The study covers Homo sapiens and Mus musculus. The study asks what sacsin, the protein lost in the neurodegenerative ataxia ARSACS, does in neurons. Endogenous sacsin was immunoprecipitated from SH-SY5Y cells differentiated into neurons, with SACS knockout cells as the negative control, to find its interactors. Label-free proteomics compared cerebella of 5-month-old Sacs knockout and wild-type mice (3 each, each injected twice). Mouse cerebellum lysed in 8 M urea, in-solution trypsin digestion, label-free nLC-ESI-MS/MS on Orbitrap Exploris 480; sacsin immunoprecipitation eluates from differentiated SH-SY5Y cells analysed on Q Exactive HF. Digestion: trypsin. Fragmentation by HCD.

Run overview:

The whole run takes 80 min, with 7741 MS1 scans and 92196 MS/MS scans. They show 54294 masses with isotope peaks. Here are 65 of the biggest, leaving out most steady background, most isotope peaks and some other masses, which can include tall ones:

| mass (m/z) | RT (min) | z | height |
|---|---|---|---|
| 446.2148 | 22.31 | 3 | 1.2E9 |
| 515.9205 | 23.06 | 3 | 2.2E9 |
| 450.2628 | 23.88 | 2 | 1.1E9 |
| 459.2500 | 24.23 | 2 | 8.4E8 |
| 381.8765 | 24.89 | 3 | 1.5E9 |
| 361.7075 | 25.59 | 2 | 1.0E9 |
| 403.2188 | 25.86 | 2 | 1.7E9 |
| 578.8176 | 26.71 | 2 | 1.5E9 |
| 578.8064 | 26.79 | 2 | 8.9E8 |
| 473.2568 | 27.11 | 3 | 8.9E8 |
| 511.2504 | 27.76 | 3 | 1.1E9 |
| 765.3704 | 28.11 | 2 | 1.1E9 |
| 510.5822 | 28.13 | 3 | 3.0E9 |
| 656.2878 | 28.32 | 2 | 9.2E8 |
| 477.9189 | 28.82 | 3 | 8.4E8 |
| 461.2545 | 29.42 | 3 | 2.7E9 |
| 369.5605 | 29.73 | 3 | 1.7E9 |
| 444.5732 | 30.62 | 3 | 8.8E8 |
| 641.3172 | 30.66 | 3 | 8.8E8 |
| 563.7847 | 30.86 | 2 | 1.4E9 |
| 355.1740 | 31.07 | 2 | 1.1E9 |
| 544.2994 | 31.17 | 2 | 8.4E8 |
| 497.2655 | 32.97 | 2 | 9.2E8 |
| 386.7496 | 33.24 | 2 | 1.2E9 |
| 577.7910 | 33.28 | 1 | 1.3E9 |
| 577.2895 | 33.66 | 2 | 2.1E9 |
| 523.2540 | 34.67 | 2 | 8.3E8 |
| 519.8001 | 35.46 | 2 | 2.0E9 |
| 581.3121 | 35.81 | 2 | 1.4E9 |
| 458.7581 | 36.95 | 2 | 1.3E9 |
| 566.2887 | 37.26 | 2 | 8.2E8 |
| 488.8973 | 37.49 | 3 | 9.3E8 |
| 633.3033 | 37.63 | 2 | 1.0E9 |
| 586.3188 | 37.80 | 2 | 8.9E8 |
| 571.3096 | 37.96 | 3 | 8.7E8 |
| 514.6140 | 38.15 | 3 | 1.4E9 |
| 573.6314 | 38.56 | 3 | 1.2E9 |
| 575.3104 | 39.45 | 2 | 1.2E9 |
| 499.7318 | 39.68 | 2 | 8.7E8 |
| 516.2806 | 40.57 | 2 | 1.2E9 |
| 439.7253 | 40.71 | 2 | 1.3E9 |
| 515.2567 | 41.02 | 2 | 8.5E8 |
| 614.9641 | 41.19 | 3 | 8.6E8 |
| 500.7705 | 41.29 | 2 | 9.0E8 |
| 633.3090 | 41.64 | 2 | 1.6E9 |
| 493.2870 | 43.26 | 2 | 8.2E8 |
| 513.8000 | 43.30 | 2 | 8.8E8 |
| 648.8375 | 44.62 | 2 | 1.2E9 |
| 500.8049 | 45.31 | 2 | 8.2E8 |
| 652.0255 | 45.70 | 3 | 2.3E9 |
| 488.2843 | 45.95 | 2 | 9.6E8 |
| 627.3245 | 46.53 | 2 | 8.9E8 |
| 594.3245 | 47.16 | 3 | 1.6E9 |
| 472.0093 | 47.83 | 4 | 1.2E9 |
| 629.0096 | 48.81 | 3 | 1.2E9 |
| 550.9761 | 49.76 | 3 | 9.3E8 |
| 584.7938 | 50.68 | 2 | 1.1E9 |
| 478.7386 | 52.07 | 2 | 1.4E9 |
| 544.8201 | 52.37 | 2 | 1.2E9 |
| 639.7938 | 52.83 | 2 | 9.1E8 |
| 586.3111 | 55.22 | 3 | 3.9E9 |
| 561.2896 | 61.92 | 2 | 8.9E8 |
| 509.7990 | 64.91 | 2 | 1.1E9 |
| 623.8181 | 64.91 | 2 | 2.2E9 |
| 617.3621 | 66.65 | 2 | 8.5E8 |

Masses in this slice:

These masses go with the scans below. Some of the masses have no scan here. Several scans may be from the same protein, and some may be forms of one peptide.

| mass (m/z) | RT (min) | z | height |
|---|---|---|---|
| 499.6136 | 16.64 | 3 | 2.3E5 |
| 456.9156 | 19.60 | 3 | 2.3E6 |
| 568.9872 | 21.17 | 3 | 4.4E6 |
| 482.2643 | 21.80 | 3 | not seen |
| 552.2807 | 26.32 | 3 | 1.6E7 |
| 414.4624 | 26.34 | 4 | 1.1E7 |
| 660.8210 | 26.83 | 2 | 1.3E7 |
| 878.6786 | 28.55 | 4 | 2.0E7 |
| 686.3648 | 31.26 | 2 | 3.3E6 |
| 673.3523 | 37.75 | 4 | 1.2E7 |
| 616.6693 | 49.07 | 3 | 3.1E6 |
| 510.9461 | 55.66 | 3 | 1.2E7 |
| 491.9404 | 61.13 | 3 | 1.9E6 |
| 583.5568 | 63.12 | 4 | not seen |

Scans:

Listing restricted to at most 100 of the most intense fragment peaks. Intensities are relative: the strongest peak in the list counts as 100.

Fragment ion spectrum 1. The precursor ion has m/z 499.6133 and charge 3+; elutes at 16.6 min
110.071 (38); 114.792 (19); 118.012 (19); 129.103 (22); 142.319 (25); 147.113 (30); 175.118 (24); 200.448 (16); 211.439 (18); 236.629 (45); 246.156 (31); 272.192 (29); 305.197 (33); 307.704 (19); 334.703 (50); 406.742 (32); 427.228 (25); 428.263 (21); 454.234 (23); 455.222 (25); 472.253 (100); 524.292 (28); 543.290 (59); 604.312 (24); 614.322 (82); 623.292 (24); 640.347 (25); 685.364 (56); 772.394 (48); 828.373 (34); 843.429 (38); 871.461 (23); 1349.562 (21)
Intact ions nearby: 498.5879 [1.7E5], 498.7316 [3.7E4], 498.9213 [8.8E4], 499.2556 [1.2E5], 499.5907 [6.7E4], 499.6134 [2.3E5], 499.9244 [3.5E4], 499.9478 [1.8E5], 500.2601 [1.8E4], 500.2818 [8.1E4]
Sequence: KRAGLQASAAAPEAR, confident
From: AMP deaminase 2 (Ampd2, Q9DBT5)
Interpreted peaks:
y1 175.118
y4++ 236.629
y2 246.156
b8++ 406.742
y4-H2O 454.234
y4-NH3 455.222
y4 472.253
y5 543.290
y6 614.322
y7 685.364
y8 772.394
y9 843.429

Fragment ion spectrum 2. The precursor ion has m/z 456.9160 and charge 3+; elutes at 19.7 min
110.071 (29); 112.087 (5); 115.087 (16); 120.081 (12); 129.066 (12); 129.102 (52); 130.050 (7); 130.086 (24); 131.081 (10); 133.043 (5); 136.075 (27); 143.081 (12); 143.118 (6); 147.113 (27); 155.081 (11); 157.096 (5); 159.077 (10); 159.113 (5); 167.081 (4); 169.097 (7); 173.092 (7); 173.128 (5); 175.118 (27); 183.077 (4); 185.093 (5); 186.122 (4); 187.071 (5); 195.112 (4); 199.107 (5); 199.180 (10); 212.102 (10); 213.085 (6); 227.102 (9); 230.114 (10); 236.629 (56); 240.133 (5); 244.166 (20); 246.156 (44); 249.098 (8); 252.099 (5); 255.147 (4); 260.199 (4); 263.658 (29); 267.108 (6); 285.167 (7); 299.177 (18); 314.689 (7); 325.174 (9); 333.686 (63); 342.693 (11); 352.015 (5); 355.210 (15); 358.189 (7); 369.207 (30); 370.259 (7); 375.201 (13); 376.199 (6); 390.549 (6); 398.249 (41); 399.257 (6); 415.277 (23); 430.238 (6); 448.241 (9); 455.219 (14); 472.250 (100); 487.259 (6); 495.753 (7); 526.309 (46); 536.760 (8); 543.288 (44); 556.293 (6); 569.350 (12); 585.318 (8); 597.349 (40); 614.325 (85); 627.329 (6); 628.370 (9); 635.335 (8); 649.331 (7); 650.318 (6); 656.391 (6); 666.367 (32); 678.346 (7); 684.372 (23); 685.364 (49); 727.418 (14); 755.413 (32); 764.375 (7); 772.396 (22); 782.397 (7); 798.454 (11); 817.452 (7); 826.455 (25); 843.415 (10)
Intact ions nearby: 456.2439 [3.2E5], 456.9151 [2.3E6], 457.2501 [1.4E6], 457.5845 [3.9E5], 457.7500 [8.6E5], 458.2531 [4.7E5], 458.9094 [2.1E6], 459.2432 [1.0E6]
Compared with scan 1, this peptide measures about 128.09 Da lighter. The peaks in common include scan 1's y1, y2, y4, y4++, y5, y6, y7 and y8. Shifted by that mass, divided by the ion's charge: that scan's b8++ to 342.693 (b7++ here).
Sequence: RAGLQASAAAPEAR, confident
From: AMP deaminase 2 (Ampd2, Q9DBT5)
Interpreted peaks:
immonium R-NH3 112.087
internal AA-CO 115.087
internal AG 129.066
internal AS-CO 131.081
internal AA 143.081
internal AS 159.077
internal AP 169.097
y1 175.118
internal PE-CO 199.107
internal ASA-H2O 212.102
internal PE 227.102
internal ASA 230.114
y4++ 236.629
internal AAP 240.133
y2 246.156
b5-NH3++ 255.147
b5++ 263.658
b3 285.167
b6++ 299.177
b7-H2O++ 333.686
b7++ 342.693
b8-H2O++ 369.207
y3 375.201
b4 398.249
y4-NH3 455.219
y4 472.250
b5 526.309
y5 543.288
a6 569.350
b6 597.349
y6 614.325
b7-H2O 666.367
b7 684.372
y7 685.364
a8 727.418
b8 755.413
y8 772.396
a9 798.454
b9 826.455

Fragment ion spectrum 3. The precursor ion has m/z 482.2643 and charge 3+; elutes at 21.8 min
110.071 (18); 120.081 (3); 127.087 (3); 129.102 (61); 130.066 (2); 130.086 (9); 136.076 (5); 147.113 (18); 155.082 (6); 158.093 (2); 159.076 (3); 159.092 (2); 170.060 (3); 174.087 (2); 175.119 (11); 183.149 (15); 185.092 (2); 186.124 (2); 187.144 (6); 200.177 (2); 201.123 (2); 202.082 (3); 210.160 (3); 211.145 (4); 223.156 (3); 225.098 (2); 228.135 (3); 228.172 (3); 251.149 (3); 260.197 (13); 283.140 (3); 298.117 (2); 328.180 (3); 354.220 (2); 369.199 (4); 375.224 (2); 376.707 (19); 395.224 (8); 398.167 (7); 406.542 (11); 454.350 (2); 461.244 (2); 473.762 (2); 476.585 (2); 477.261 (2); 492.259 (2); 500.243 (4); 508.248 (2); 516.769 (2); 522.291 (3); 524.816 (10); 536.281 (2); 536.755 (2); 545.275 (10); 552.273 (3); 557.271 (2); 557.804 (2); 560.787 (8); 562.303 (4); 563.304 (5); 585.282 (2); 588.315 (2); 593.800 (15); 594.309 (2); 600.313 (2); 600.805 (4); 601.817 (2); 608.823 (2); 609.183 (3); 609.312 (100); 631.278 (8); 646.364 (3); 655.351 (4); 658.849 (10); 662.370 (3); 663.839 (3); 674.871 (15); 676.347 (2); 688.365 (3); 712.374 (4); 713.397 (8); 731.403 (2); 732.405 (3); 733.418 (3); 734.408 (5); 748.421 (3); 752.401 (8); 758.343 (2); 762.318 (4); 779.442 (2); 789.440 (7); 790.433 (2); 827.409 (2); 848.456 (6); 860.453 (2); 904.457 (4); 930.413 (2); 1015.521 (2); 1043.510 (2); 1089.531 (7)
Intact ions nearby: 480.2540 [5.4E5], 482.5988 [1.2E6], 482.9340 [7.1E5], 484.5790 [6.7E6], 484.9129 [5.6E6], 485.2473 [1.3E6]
Sequence: KVPHRDFYNIR, confident
From: AMP deaminase 2 (Ampd2, Q9DBT5)
Interpreted peaks:
immonium H 110.071
immonium F 120.081
immonium Y 136.076
y1-NH3 158.093
y1 175.119
a2 200.177
b2-H2O 210.160
b2-NH3 211.145
b2 228.172
y9+++ 406.542
precursor-NH3+++ 476.585
y7++ 492.259
y8-NH3++ 552.273
y8++ 560.787
y9-H2O++ 600.313
y9-NH3++ 600.805
y9++ 609.312
y10++ 658.849
y5 712.374
b6 733.418
y6 827.409

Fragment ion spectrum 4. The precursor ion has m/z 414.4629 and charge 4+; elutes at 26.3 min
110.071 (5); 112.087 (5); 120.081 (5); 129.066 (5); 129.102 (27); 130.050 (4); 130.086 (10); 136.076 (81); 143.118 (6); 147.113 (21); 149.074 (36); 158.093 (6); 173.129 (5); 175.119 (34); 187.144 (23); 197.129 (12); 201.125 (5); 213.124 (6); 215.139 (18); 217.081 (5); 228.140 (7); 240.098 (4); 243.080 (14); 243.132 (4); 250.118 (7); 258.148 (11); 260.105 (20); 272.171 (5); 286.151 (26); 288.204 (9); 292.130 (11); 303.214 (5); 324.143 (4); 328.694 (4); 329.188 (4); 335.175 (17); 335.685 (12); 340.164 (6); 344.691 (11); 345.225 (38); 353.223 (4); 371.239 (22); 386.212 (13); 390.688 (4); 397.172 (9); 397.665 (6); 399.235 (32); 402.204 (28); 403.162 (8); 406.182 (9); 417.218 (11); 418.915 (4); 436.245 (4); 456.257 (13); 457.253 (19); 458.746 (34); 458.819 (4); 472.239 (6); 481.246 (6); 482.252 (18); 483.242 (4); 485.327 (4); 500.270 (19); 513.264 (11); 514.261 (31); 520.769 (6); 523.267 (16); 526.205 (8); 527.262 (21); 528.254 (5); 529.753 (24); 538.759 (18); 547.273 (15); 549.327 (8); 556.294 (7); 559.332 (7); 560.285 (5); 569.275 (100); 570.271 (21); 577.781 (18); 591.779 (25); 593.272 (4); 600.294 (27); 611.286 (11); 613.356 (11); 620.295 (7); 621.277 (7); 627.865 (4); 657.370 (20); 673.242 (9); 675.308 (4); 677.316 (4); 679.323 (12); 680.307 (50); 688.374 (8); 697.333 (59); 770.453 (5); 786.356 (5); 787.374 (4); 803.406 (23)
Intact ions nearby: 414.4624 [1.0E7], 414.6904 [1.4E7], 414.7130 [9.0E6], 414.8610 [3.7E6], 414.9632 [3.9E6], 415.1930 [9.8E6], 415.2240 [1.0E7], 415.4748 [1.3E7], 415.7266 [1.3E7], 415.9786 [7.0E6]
Sequence: RELYDRYGEQGLR, confident
From: DnaJ homolog subfamily A member 2 (Dnaja2, Q9QYJ0)
Interpreted peaks:
immonium R-NH3 112.087
immonium Y 136.076
y1-NH3 158.093
y1 175.119
b2 286.151
y2 288.204
y3 345.225
a3 371.239
b3 399.235
b6++ 417.218
y4-NH3 456.257
y8-NH3++ 481.246
b8++ 527.262
y9-NH3++ 538.759
y9++ 547.273
b9++ 591.779
y10-NH3++ 620.295
b11-H2O++ 675.308
b5 677.316

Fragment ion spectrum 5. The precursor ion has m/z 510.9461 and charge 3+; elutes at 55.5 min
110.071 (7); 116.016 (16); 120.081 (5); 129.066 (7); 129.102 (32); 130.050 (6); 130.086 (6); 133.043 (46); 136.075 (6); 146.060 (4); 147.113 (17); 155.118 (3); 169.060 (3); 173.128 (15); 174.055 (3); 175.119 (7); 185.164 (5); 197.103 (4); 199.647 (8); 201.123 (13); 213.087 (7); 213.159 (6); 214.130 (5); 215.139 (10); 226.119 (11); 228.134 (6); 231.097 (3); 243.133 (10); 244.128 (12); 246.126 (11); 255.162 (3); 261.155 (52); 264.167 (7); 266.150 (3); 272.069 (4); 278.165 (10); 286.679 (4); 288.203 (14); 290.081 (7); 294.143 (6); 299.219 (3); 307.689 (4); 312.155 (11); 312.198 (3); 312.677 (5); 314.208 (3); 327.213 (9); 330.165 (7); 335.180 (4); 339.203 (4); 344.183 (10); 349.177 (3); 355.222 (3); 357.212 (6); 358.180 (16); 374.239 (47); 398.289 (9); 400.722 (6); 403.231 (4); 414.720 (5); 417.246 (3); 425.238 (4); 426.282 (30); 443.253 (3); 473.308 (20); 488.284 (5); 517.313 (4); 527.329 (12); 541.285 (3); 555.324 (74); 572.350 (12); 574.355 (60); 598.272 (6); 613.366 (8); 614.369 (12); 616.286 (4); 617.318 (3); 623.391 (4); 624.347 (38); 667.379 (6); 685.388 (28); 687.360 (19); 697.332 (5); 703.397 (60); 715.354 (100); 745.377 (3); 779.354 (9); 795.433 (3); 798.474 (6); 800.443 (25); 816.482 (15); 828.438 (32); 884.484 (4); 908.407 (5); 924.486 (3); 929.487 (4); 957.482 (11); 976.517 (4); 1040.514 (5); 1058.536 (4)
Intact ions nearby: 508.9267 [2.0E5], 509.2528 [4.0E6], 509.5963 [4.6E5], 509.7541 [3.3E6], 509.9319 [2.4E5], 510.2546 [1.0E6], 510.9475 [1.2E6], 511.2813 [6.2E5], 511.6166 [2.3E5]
Sequence: GRLVEC(+57.02)LETVLNK, confident
From: AP-2 complex subunit alpha-1 (Ap2a1, P17426)
Interpreted peaks:
y1-H2O 129.102
y1-NH3 130.086
immonium C(cam) 133.043
y1 147.113
internal TV-CO 173.128
internal LV-CO 185.164
b2-NH3 197.103
internal TV 201.123
internal ET-H2O 213.087
internal LV 213.159
b2 214.130
internal LE-CO 215.139
internal LN 228.134
internal ET 231.097
internal LE 243.133
y2-NH3 244.128
y2 261.155
internal EC(+57.02)-H2O 272.069
b5++ 278.165
internal EC(+57.02) 290.081
a3 299.219
internal ETV-H2O 312.155
internal TVL 314.208
b3 327.213
internal ETV 330.165
internal LET 344.183
b6-H2O++ 349.177
y3-NH3 357.212
b6++ 358.180
y3 374.239
a4 398.289
b7++ 414.720
b4 426.282
internal LETV 443.253
y4 473.308
a5 527.329
b5 555.324
y5 574.355
y6-H2O 685.388
a6 687.360
y6 703.397
b6 715.354
y7-H2O 798.474
a7 800.443
y7 816.482
b7 828.438
a8 929.487
b8 957.482
y8 976.517
b9-H2O 1040.514
b9 1058.536

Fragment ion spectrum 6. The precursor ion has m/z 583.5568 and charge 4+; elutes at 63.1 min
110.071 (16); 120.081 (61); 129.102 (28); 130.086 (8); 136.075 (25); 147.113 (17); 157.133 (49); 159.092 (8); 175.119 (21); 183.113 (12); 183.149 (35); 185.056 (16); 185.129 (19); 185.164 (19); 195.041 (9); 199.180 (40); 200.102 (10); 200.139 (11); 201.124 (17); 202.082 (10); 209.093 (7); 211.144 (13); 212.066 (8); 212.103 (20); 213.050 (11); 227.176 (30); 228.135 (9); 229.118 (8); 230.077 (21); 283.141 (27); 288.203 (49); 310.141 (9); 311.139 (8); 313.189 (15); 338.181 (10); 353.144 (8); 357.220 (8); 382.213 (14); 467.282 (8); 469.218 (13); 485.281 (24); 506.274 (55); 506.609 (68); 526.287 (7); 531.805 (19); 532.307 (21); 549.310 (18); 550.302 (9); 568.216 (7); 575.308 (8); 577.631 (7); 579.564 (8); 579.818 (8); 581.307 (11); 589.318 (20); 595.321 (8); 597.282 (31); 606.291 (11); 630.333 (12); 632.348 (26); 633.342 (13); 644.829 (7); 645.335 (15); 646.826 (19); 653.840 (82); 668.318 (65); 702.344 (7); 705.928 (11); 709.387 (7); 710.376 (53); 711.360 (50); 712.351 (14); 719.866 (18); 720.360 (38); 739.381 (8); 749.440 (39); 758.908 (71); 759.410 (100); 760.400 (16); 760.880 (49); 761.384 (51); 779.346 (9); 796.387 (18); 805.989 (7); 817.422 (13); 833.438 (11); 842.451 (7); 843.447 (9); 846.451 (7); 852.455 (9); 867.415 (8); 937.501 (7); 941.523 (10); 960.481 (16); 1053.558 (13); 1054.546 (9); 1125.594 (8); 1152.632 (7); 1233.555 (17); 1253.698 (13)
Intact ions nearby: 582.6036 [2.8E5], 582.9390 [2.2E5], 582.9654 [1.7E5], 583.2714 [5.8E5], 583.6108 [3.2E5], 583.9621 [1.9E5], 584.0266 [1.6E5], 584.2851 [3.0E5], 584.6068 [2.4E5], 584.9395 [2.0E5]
Sequence: ALQVGC(+57.02)LLRLEPNAQAQMYR, confident
From: AP-2 complex subunit alpha-1 (Ap2a1, P17426)
Interpreted peaks:
immonium Y 136.075
a2 157.133
y1 175.119
b2 185.129
internal PNA 283.141
b3 313.189
y2 338.181
y3 469.218
y4 597.282
y5 668.318
b14-H2O++ 759.410
y6-NH3 779.346
y6 796.387
y14-NH3++ 843.447
y7 867.415
y16++ 960.481
b11 1253.698

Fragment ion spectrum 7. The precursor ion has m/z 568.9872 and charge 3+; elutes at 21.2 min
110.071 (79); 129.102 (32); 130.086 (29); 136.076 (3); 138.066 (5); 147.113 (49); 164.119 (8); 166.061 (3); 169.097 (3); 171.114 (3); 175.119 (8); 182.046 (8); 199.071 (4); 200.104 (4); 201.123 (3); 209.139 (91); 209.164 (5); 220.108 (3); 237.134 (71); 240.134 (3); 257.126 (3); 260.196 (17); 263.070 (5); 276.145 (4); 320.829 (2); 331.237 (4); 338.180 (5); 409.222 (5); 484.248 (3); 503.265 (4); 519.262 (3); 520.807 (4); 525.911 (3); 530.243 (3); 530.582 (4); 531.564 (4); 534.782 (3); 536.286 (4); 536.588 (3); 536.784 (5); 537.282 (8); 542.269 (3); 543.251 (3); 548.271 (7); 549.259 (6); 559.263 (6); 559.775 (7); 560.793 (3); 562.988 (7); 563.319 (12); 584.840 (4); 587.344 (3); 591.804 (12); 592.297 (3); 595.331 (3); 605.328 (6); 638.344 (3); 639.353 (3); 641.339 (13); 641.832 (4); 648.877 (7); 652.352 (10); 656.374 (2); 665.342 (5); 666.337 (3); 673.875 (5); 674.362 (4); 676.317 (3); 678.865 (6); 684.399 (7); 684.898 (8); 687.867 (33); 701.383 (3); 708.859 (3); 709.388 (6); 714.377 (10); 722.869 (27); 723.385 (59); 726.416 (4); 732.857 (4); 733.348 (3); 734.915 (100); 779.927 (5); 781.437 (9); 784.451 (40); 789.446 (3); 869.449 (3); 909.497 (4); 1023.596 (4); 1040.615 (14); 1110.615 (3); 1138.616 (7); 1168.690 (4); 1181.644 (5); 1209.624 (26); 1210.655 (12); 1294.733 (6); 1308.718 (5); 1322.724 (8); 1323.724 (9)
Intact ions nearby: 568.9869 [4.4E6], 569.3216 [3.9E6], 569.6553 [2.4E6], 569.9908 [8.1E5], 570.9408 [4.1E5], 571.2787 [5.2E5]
Sequence: HVTAQQPSRLAGGAAIK, confident
From: Heterogeneous nuclear ribonucleoprotein D-like (HNRNPDL, O14979, Homo sapiens)
Interpreted peaks:
immonium H 110.071
y1-H2O 129.102
y1-NH3 130.086
y1 147.113
internal AQ 200.104
internal VT 201.123
a2 209.139
b2 237.134
internal QQ 257.126
y2 260.196
y3 331.237
b3 338.180
b4 409.222
b9++ 503.265
b5-H2O 519.262
y11++ 520.807
b5 537.282
precursor-H2O+++ 562.988
precursor-NH3+++ 563.319
y12++ 584.840
y7 587.344
b11++ 595.331
y13++ 648.877
b13++ 652.352
b6 665.342
b14-H2O++ 678.865
y14++ 684.399
y14++ M+1 684.898
b14++ 687.867
b15-H2O++ 714.377
b15++ 723.385
y15-NH3++ 726.416
y15++ 734.915
b16++ 779.927
y16++ 784.451
y11-NH3 1023.596
y11 1040.615
y12 1168.690

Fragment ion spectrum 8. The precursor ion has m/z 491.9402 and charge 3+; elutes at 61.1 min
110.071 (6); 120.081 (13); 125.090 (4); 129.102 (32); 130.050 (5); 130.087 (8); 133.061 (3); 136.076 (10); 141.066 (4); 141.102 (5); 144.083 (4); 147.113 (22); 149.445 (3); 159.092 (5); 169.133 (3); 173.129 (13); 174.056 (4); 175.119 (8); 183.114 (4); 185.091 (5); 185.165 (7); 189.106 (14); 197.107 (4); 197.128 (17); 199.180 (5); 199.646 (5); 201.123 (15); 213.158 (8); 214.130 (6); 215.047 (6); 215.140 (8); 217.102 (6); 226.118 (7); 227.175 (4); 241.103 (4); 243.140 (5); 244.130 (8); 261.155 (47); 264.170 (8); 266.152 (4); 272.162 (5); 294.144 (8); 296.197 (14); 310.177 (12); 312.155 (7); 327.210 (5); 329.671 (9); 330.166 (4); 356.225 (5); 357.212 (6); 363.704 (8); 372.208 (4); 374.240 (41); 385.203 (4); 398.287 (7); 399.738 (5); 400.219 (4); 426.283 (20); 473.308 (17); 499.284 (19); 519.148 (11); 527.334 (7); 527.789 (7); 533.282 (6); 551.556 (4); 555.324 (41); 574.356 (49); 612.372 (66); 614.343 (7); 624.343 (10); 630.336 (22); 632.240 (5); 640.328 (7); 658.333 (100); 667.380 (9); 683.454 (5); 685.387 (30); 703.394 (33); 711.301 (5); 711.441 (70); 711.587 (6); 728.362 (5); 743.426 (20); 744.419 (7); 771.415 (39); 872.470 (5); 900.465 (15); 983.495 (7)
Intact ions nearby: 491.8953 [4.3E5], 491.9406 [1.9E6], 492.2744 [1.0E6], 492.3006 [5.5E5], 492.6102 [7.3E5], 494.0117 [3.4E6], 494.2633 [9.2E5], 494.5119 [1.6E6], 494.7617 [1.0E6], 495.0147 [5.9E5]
Compared with scan 5, this peptide measures about 57.02 Da lighter. The peaks in common include scan 5's b4, b5, y1, y2, y3, y4, y5 and y6. Moved by the same mass, divided by the ion's charge: scan 5's b6 to 658.333, b6++ to 329.671, b7 to 771.415, b8 to 900.465.
Sequence: GRLVECLETVLNK, confident
From: AP-2 complex subunit alpha-1 (Ap2a1, P17426)
Interpreted peaks:
y1-H2O 129.102
y1-NH3 130.087
y1 147.113
internal TV-CO 173.129
internal TV-H2O 183.114
internal LV-CO 185.165
internal CL-CO 189.106
internal TV 201.123
internal LV 213.158
b2 214.130
internal CL 217.102
y2-NH3 244.130
y2 261.155
internal ETV-H2O 312.155
b3 327.210
b6++ 329.671
internal ETV 330.166
y3-NH3 357.212
y3 374.240
a4 398.287
y7-H2O++ 399.738
b4 426.283
y4 473.308
b5 555.324
y5 574.356
a6 630.336
b6-H2O 640.328
b6 658.333
y6-H2O 685.387
y6 703.394
a7 743.426
b7 771.415
a8 872.470
b8 900.465
b9-H2O 983.495

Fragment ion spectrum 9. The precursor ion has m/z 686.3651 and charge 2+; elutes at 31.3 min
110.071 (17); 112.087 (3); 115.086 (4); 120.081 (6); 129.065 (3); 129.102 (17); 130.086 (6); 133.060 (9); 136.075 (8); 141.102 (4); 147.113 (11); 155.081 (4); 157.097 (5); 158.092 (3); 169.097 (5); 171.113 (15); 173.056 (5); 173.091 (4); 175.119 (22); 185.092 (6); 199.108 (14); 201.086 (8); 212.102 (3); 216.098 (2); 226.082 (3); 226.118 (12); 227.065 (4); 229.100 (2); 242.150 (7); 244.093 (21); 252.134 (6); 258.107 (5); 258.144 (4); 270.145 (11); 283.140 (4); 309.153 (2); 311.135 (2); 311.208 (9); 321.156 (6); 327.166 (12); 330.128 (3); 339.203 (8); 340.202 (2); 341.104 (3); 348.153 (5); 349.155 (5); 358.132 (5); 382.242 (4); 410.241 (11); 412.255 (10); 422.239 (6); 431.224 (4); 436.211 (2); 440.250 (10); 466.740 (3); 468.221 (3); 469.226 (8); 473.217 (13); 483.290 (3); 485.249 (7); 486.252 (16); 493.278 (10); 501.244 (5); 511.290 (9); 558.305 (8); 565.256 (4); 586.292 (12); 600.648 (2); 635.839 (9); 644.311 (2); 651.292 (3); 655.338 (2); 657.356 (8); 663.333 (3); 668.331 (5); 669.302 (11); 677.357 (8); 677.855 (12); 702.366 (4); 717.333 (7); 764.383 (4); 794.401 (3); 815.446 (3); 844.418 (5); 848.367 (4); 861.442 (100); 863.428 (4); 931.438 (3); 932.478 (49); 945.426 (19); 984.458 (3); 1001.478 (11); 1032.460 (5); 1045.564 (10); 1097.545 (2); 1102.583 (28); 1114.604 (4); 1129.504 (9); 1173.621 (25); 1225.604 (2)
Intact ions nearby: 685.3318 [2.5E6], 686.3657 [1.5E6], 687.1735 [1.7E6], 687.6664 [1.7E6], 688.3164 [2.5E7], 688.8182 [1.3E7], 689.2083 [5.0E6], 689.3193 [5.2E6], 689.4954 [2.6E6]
Sequence: TPAGLAPTNLSSSR, confident
From: Serine/arginine repetitive matrix protein 2 (Srrm2, Q8BTI8)
Interpreted peaks:
immonium R-NH3 112.087
internal AG 129.065
internal PA-CO 141.102
y1-NH3 158.092
internal PA 169.097
a2 171.113
y1 175.119
b2 199.108
internal TN 216.098
internal PAG 226.118
a3 242.150
b3-H2O 252.134
b3 270.145
b4-H2O 309.153
b4 327.166
internal PAGL 339.203
internal PAGLA 410.241
a5 412.255
b5-H2O 422.239
y8++ 431.224
y4 436.211
b5 440.250
y9++ 466.740
a6 483.290
b6-H2O 493.278
b6 511.290
y13++ 635.839
precursor-H2O++ 677.357
precursor-NH3++ 677.855
y7 764.383
y8-NH3 844.418
y8 861.442
y9 932.478
y10 1045.564
y11 1102.583
y12 1173.621

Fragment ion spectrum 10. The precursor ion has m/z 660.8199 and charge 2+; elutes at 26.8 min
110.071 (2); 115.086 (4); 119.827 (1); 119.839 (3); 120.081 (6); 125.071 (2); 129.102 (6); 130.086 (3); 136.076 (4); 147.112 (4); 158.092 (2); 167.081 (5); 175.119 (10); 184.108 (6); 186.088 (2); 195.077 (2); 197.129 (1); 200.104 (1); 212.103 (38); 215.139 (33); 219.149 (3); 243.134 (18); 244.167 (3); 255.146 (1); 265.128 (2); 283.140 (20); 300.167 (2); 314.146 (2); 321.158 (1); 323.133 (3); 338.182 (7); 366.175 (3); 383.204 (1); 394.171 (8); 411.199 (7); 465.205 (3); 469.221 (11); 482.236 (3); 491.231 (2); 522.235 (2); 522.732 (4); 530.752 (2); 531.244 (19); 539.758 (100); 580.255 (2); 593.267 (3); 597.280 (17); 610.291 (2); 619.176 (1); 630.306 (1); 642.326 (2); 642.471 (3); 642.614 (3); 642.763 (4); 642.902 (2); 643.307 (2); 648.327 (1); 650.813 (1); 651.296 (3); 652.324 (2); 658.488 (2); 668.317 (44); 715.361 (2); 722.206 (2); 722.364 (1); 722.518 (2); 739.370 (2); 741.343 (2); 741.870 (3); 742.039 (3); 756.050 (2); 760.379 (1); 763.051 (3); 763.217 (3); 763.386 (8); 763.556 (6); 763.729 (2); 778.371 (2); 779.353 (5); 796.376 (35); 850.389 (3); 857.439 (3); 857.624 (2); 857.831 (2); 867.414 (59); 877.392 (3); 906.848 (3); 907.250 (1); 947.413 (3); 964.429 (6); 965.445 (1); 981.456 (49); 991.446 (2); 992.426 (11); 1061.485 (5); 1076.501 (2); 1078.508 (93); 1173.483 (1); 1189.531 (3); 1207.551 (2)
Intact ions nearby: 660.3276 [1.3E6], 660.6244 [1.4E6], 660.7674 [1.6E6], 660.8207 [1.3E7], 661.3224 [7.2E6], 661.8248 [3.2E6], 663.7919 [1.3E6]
Against scan 6, this peptide measures about 1010.57 Da lighter. Recurring here: that scan's y1, y2, y3, y4, y5, y6 and y7.
Sequence: LEPNAQAQMYR, confident
From: AP-2 complex subunit alpha-1 (Ap2a1, P17426)
Interpreted peaks:
immonium Y 136.076
y1-NH3 158.092
y1 175.119
internal PN-CO 184.108
internal NA 186.088
internal AQ 200.104
internal PN 212.103
a2 215.139
b2 243.134
internal PNA 283.140
internal NAQ 314.146
y2-NH3 321.158
y2 338.182
internal PNAQ 411.199
y3 469.221
internal PNAQA 482.236
y8++ 491.231
y9-NH3++ 531.244
y9++ 539.758
y4-NH3 580.255
y4 597.280
internal PNAQAQ 610.291
y5-NH3 651.296
y5 668.317
y6-NH3 779.353
y6 796.376
y7-NH3 850.389
y7 867.414
y8-NH3 964.429
b9-H2O 965.445
y8 981.456
y9-NH3 1061.485
y9 1078.508
y10-H2O 1189.531
y10 1207.551

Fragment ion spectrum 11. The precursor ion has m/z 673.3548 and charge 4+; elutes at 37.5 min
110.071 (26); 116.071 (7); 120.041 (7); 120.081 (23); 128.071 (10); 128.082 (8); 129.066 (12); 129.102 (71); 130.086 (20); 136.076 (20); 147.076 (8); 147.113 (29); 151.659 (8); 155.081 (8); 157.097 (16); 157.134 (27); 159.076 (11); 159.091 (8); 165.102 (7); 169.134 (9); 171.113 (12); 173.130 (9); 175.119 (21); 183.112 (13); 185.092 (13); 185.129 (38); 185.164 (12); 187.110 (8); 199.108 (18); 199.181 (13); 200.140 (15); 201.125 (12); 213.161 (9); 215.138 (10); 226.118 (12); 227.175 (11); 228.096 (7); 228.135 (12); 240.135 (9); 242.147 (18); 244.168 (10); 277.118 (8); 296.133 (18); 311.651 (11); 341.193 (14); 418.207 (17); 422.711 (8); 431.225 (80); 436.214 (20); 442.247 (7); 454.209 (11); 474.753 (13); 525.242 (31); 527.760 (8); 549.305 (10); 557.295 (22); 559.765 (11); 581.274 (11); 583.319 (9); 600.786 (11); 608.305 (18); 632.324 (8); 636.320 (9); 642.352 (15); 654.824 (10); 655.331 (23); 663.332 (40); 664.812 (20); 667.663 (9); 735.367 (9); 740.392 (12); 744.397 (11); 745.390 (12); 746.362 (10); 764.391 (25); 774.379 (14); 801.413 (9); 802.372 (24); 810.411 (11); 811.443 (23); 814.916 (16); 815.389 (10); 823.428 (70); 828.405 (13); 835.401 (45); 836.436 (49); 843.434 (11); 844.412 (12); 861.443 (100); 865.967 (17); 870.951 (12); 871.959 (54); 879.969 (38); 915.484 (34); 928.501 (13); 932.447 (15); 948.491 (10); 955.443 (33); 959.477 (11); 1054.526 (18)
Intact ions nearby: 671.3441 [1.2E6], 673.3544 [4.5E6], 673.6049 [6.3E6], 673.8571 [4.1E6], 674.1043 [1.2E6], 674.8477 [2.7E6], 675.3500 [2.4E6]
Relative to scan 9, the neutral mass is about 1318.67 Da heavier. Shared peaks include scan 9's y1, y4, y7, y8 and y8++.
Sequence: SAHGTAPVNIAGSRTPAGLAPTNLSSSR, confident
From: Serine/arginine repetitive matrix protein 2 (Srrm2, Q8BTI8)
Interpreted peaks:
immonium H 110.071
internal AG 129.066
internal IA-CO 157.134
b2 159.076
internal GL 171.113
internal LS-CO 173.130
y1 175.119
internal LS-H2O 183.112
internal IA 185.129
internal TP 199.108
internal NI-CO 200.140
internal LS 201.125
internal PAG 226.118
internal NI 228.135
b3 296.133
b7++ 311.651
b9++ 418.207
y8-NH3++ 422.711
y8++ 431.225
y4 436.214
b5 454.209
b10++ 474.753
b6 525.242
y5 549.305
y6 663.332
y7 764.391
b26+++ 810.411
b18-NH3++ 814.916
b18++ 823.428
b9 835.401
y17++ 836.436
y8-H2O 843.434
y8-NH3 844.412
y8 861.443
b19-H2O++ 870.951
y18++ 871.959
b19++ 879.969
b20++ 915.484
y19++ 928.501
b10 948.491

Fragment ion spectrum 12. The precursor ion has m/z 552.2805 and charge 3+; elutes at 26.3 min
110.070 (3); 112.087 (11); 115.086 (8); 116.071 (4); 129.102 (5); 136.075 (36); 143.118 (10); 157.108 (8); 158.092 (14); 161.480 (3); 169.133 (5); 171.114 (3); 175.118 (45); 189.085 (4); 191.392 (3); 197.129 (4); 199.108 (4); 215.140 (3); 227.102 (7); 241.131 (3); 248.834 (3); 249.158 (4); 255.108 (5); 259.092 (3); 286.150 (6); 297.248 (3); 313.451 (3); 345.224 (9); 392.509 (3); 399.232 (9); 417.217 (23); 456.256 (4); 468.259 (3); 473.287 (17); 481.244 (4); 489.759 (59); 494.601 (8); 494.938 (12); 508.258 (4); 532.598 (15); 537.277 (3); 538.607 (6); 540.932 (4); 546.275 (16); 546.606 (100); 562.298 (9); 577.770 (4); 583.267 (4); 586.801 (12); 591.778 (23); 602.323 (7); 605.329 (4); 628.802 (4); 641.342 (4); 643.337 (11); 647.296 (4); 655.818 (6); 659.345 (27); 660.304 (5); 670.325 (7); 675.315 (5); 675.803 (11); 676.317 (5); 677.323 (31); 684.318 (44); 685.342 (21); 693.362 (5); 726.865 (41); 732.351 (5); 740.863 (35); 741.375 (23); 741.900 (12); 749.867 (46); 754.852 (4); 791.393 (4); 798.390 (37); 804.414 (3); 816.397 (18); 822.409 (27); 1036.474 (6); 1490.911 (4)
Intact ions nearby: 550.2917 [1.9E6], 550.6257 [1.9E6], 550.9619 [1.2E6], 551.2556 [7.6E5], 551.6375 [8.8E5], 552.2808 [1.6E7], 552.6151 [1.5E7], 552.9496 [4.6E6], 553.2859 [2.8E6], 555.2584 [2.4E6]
The same neutral mass as scan 4, in a different charge state and at about the same time. The peaks in common include scan 4's b2, b3, b5, b6++, b9++, y1 and y3.
Sequence: RELYDRYGEQGLR, confident
From: DnaJ homolog subfamily A member 2 (Dnaja2, Q9QYJ0)
Interpreted peaks:
immonium R-NH3 112.087
immonium Y 136.075
internal GL-CO 143.118
y1-H2O 157.108
y1-NH3 158.092
internal GL 171.114
y1 175.118
b2 286.150
y3 345.224
b3 399.232
b6++ 417.217
y4-NH3 456.256
y4 473.287
y8-NH3++ 481.244
y8++ 489.759
precursor-H2O+++ 546.275
precursor-NH3+++ 546.606
b4 562.298
b9-NH3++ 583.267
b9++ 591.778
y5 602.323
y10++ 628.802
y6-H2O 641.342
b10-NH3++ 647.296
y6 659.345
b5-NH3 660.304
b11-H2O++ 675.315
b11-NH3++ 675.803
b5 677.323
b11++ 684.318
y11++ 685.342
b12-NH3++ 732.351
b12++ 740.863
y12++ 749.867
b6-NH3 816.397
y7 822.409
b8-NH3 1036.474

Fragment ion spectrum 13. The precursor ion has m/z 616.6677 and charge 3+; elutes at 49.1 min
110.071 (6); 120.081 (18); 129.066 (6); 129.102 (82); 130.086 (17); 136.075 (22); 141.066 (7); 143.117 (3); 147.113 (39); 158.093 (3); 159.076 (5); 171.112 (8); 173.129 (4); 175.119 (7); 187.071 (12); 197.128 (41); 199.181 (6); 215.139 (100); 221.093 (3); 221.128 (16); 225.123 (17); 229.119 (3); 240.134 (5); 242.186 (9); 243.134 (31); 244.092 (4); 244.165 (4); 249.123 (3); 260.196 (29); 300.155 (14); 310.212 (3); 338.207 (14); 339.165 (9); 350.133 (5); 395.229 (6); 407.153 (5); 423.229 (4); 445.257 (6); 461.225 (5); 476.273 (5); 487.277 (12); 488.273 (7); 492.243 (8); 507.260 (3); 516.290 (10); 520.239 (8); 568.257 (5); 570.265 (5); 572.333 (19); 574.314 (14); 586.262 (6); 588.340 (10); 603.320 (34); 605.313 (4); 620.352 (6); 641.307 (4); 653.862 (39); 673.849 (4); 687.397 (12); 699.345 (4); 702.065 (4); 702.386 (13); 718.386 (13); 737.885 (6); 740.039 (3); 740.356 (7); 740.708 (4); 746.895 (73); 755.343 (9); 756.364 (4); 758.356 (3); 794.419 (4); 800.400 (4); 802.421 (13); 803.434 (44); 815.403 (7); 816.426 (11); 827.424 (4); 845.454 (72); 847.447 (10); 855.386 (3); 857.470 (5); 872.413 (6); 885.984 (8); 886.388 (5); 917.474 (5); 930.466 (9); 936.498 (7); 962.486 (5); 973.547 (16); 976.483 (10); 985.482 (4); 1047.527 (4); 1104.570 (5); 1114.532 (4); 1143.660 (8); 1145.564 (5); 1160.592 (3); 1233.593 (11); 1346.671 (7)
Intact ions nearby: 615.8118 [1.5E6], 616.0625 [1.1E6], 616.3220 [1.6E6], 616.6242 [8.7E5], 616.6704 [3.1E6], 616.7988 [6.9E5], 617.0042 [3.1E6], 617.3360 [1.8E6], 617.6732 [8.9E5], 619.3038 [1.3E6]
Sequence: ELLGEYGLKPQC(+57.02)TVIK, confident
From: Ubiquitin-like protein ISG15 (Isg15, Q64339)
Interpreted peaks:
y1-H2O 129.102
y1-NH3 130.086
immonium Y 136.075
internal LG-CO 143.117
y1 147.113
internal GE-CO 159.076
internal LG 171.112
internal GE 187.071
a2 215.139
internal YG 221.093
b2-H2O 225.123
y2-H2O 242.186
b2 243.134
y2 260.196
internal LGE 300.155
b3-H2O 338.207
internal GEY 350.133
b4-H2O 395.229
internal GEYG 407.153
y7++ 423.229
y8++ 487.277
y10++ 572.333
internal PQC(+57.02)TV 586.262
y5-NH3 603.320
y5 620.352
y11++ 653.862
internal PQC(+57.02)TVI 699.345
y12++ 718.386
y13-H2O++ 737.885
y13++ 746.895
y14++ 803.434
y7 845.454
y8 973.547
y10 1143.660

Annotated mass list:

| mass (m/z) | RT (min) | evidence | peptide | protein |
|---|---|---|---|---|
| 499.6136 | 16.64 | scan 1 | KRAGLQASAAAPEAR | Ampd2 |
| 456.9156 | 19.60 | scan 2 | RAGLQASAAAPEAR | Ampd2 |
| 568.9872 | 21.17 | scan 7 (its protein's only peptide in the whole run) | HVTAQQPSRLAGGAAIK | HNRNPDL (rests on one peptide) |
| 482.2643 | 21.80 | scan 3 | KVPHRDFYNIR | Ampd2 |
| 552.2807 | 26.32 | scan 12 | RELYDRYGEQGLR | Dnaja2 |
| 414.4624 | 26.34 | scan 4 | RELYDRYGEQGLR | Dnaja2 |
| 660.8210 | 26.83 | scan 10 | LEPNAQAQMYR | Ap2a1 |
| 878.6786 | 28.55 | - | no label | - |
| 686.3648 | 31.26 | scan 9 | TPAGLAPTNLSSSR | Srrm2 |
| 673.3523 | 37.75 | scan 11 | SAHGTAPVNIAGSRTPAGLAPTNLSSSR | Srrm2 |
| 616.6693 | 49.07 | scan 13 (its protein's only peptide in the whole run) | ELLGEYGLKPQC(+57.02)TVIK | Isg15 (rests on one peptide) |
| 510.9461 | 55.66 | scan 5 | GRLVEC(+57.02)LETVLNK | Ap2a1 |
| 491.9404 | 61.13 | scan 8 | GRLVECLETVLNK | Ap2a1 |
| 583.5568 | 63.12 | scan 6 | ALQVGC(+57.02)LLRLEPNAQAQMYR | Ap2a1 |

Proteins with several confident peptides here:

- Scans 1, 2 and 3: 3 peptides of AMP deaminase 2 (Ampd2, Q9DBT5). These scans cover residues 18-32 and 349-359 of its 824 residues.
- Scans 5, 6, 8 and 10: 3 peptides of AP-2 complex subunit alpha-1 (Ap2a1, P17426). These scans cover residues 278-290 and 936-955 of its 977 residues.
- Scans 9 and 11: 2 peptides of Serine/arginine repetitive matrix protein 2 (Srrm2, Q8BTI8). These scans cover residues 2296-2323 of its 2703 residues.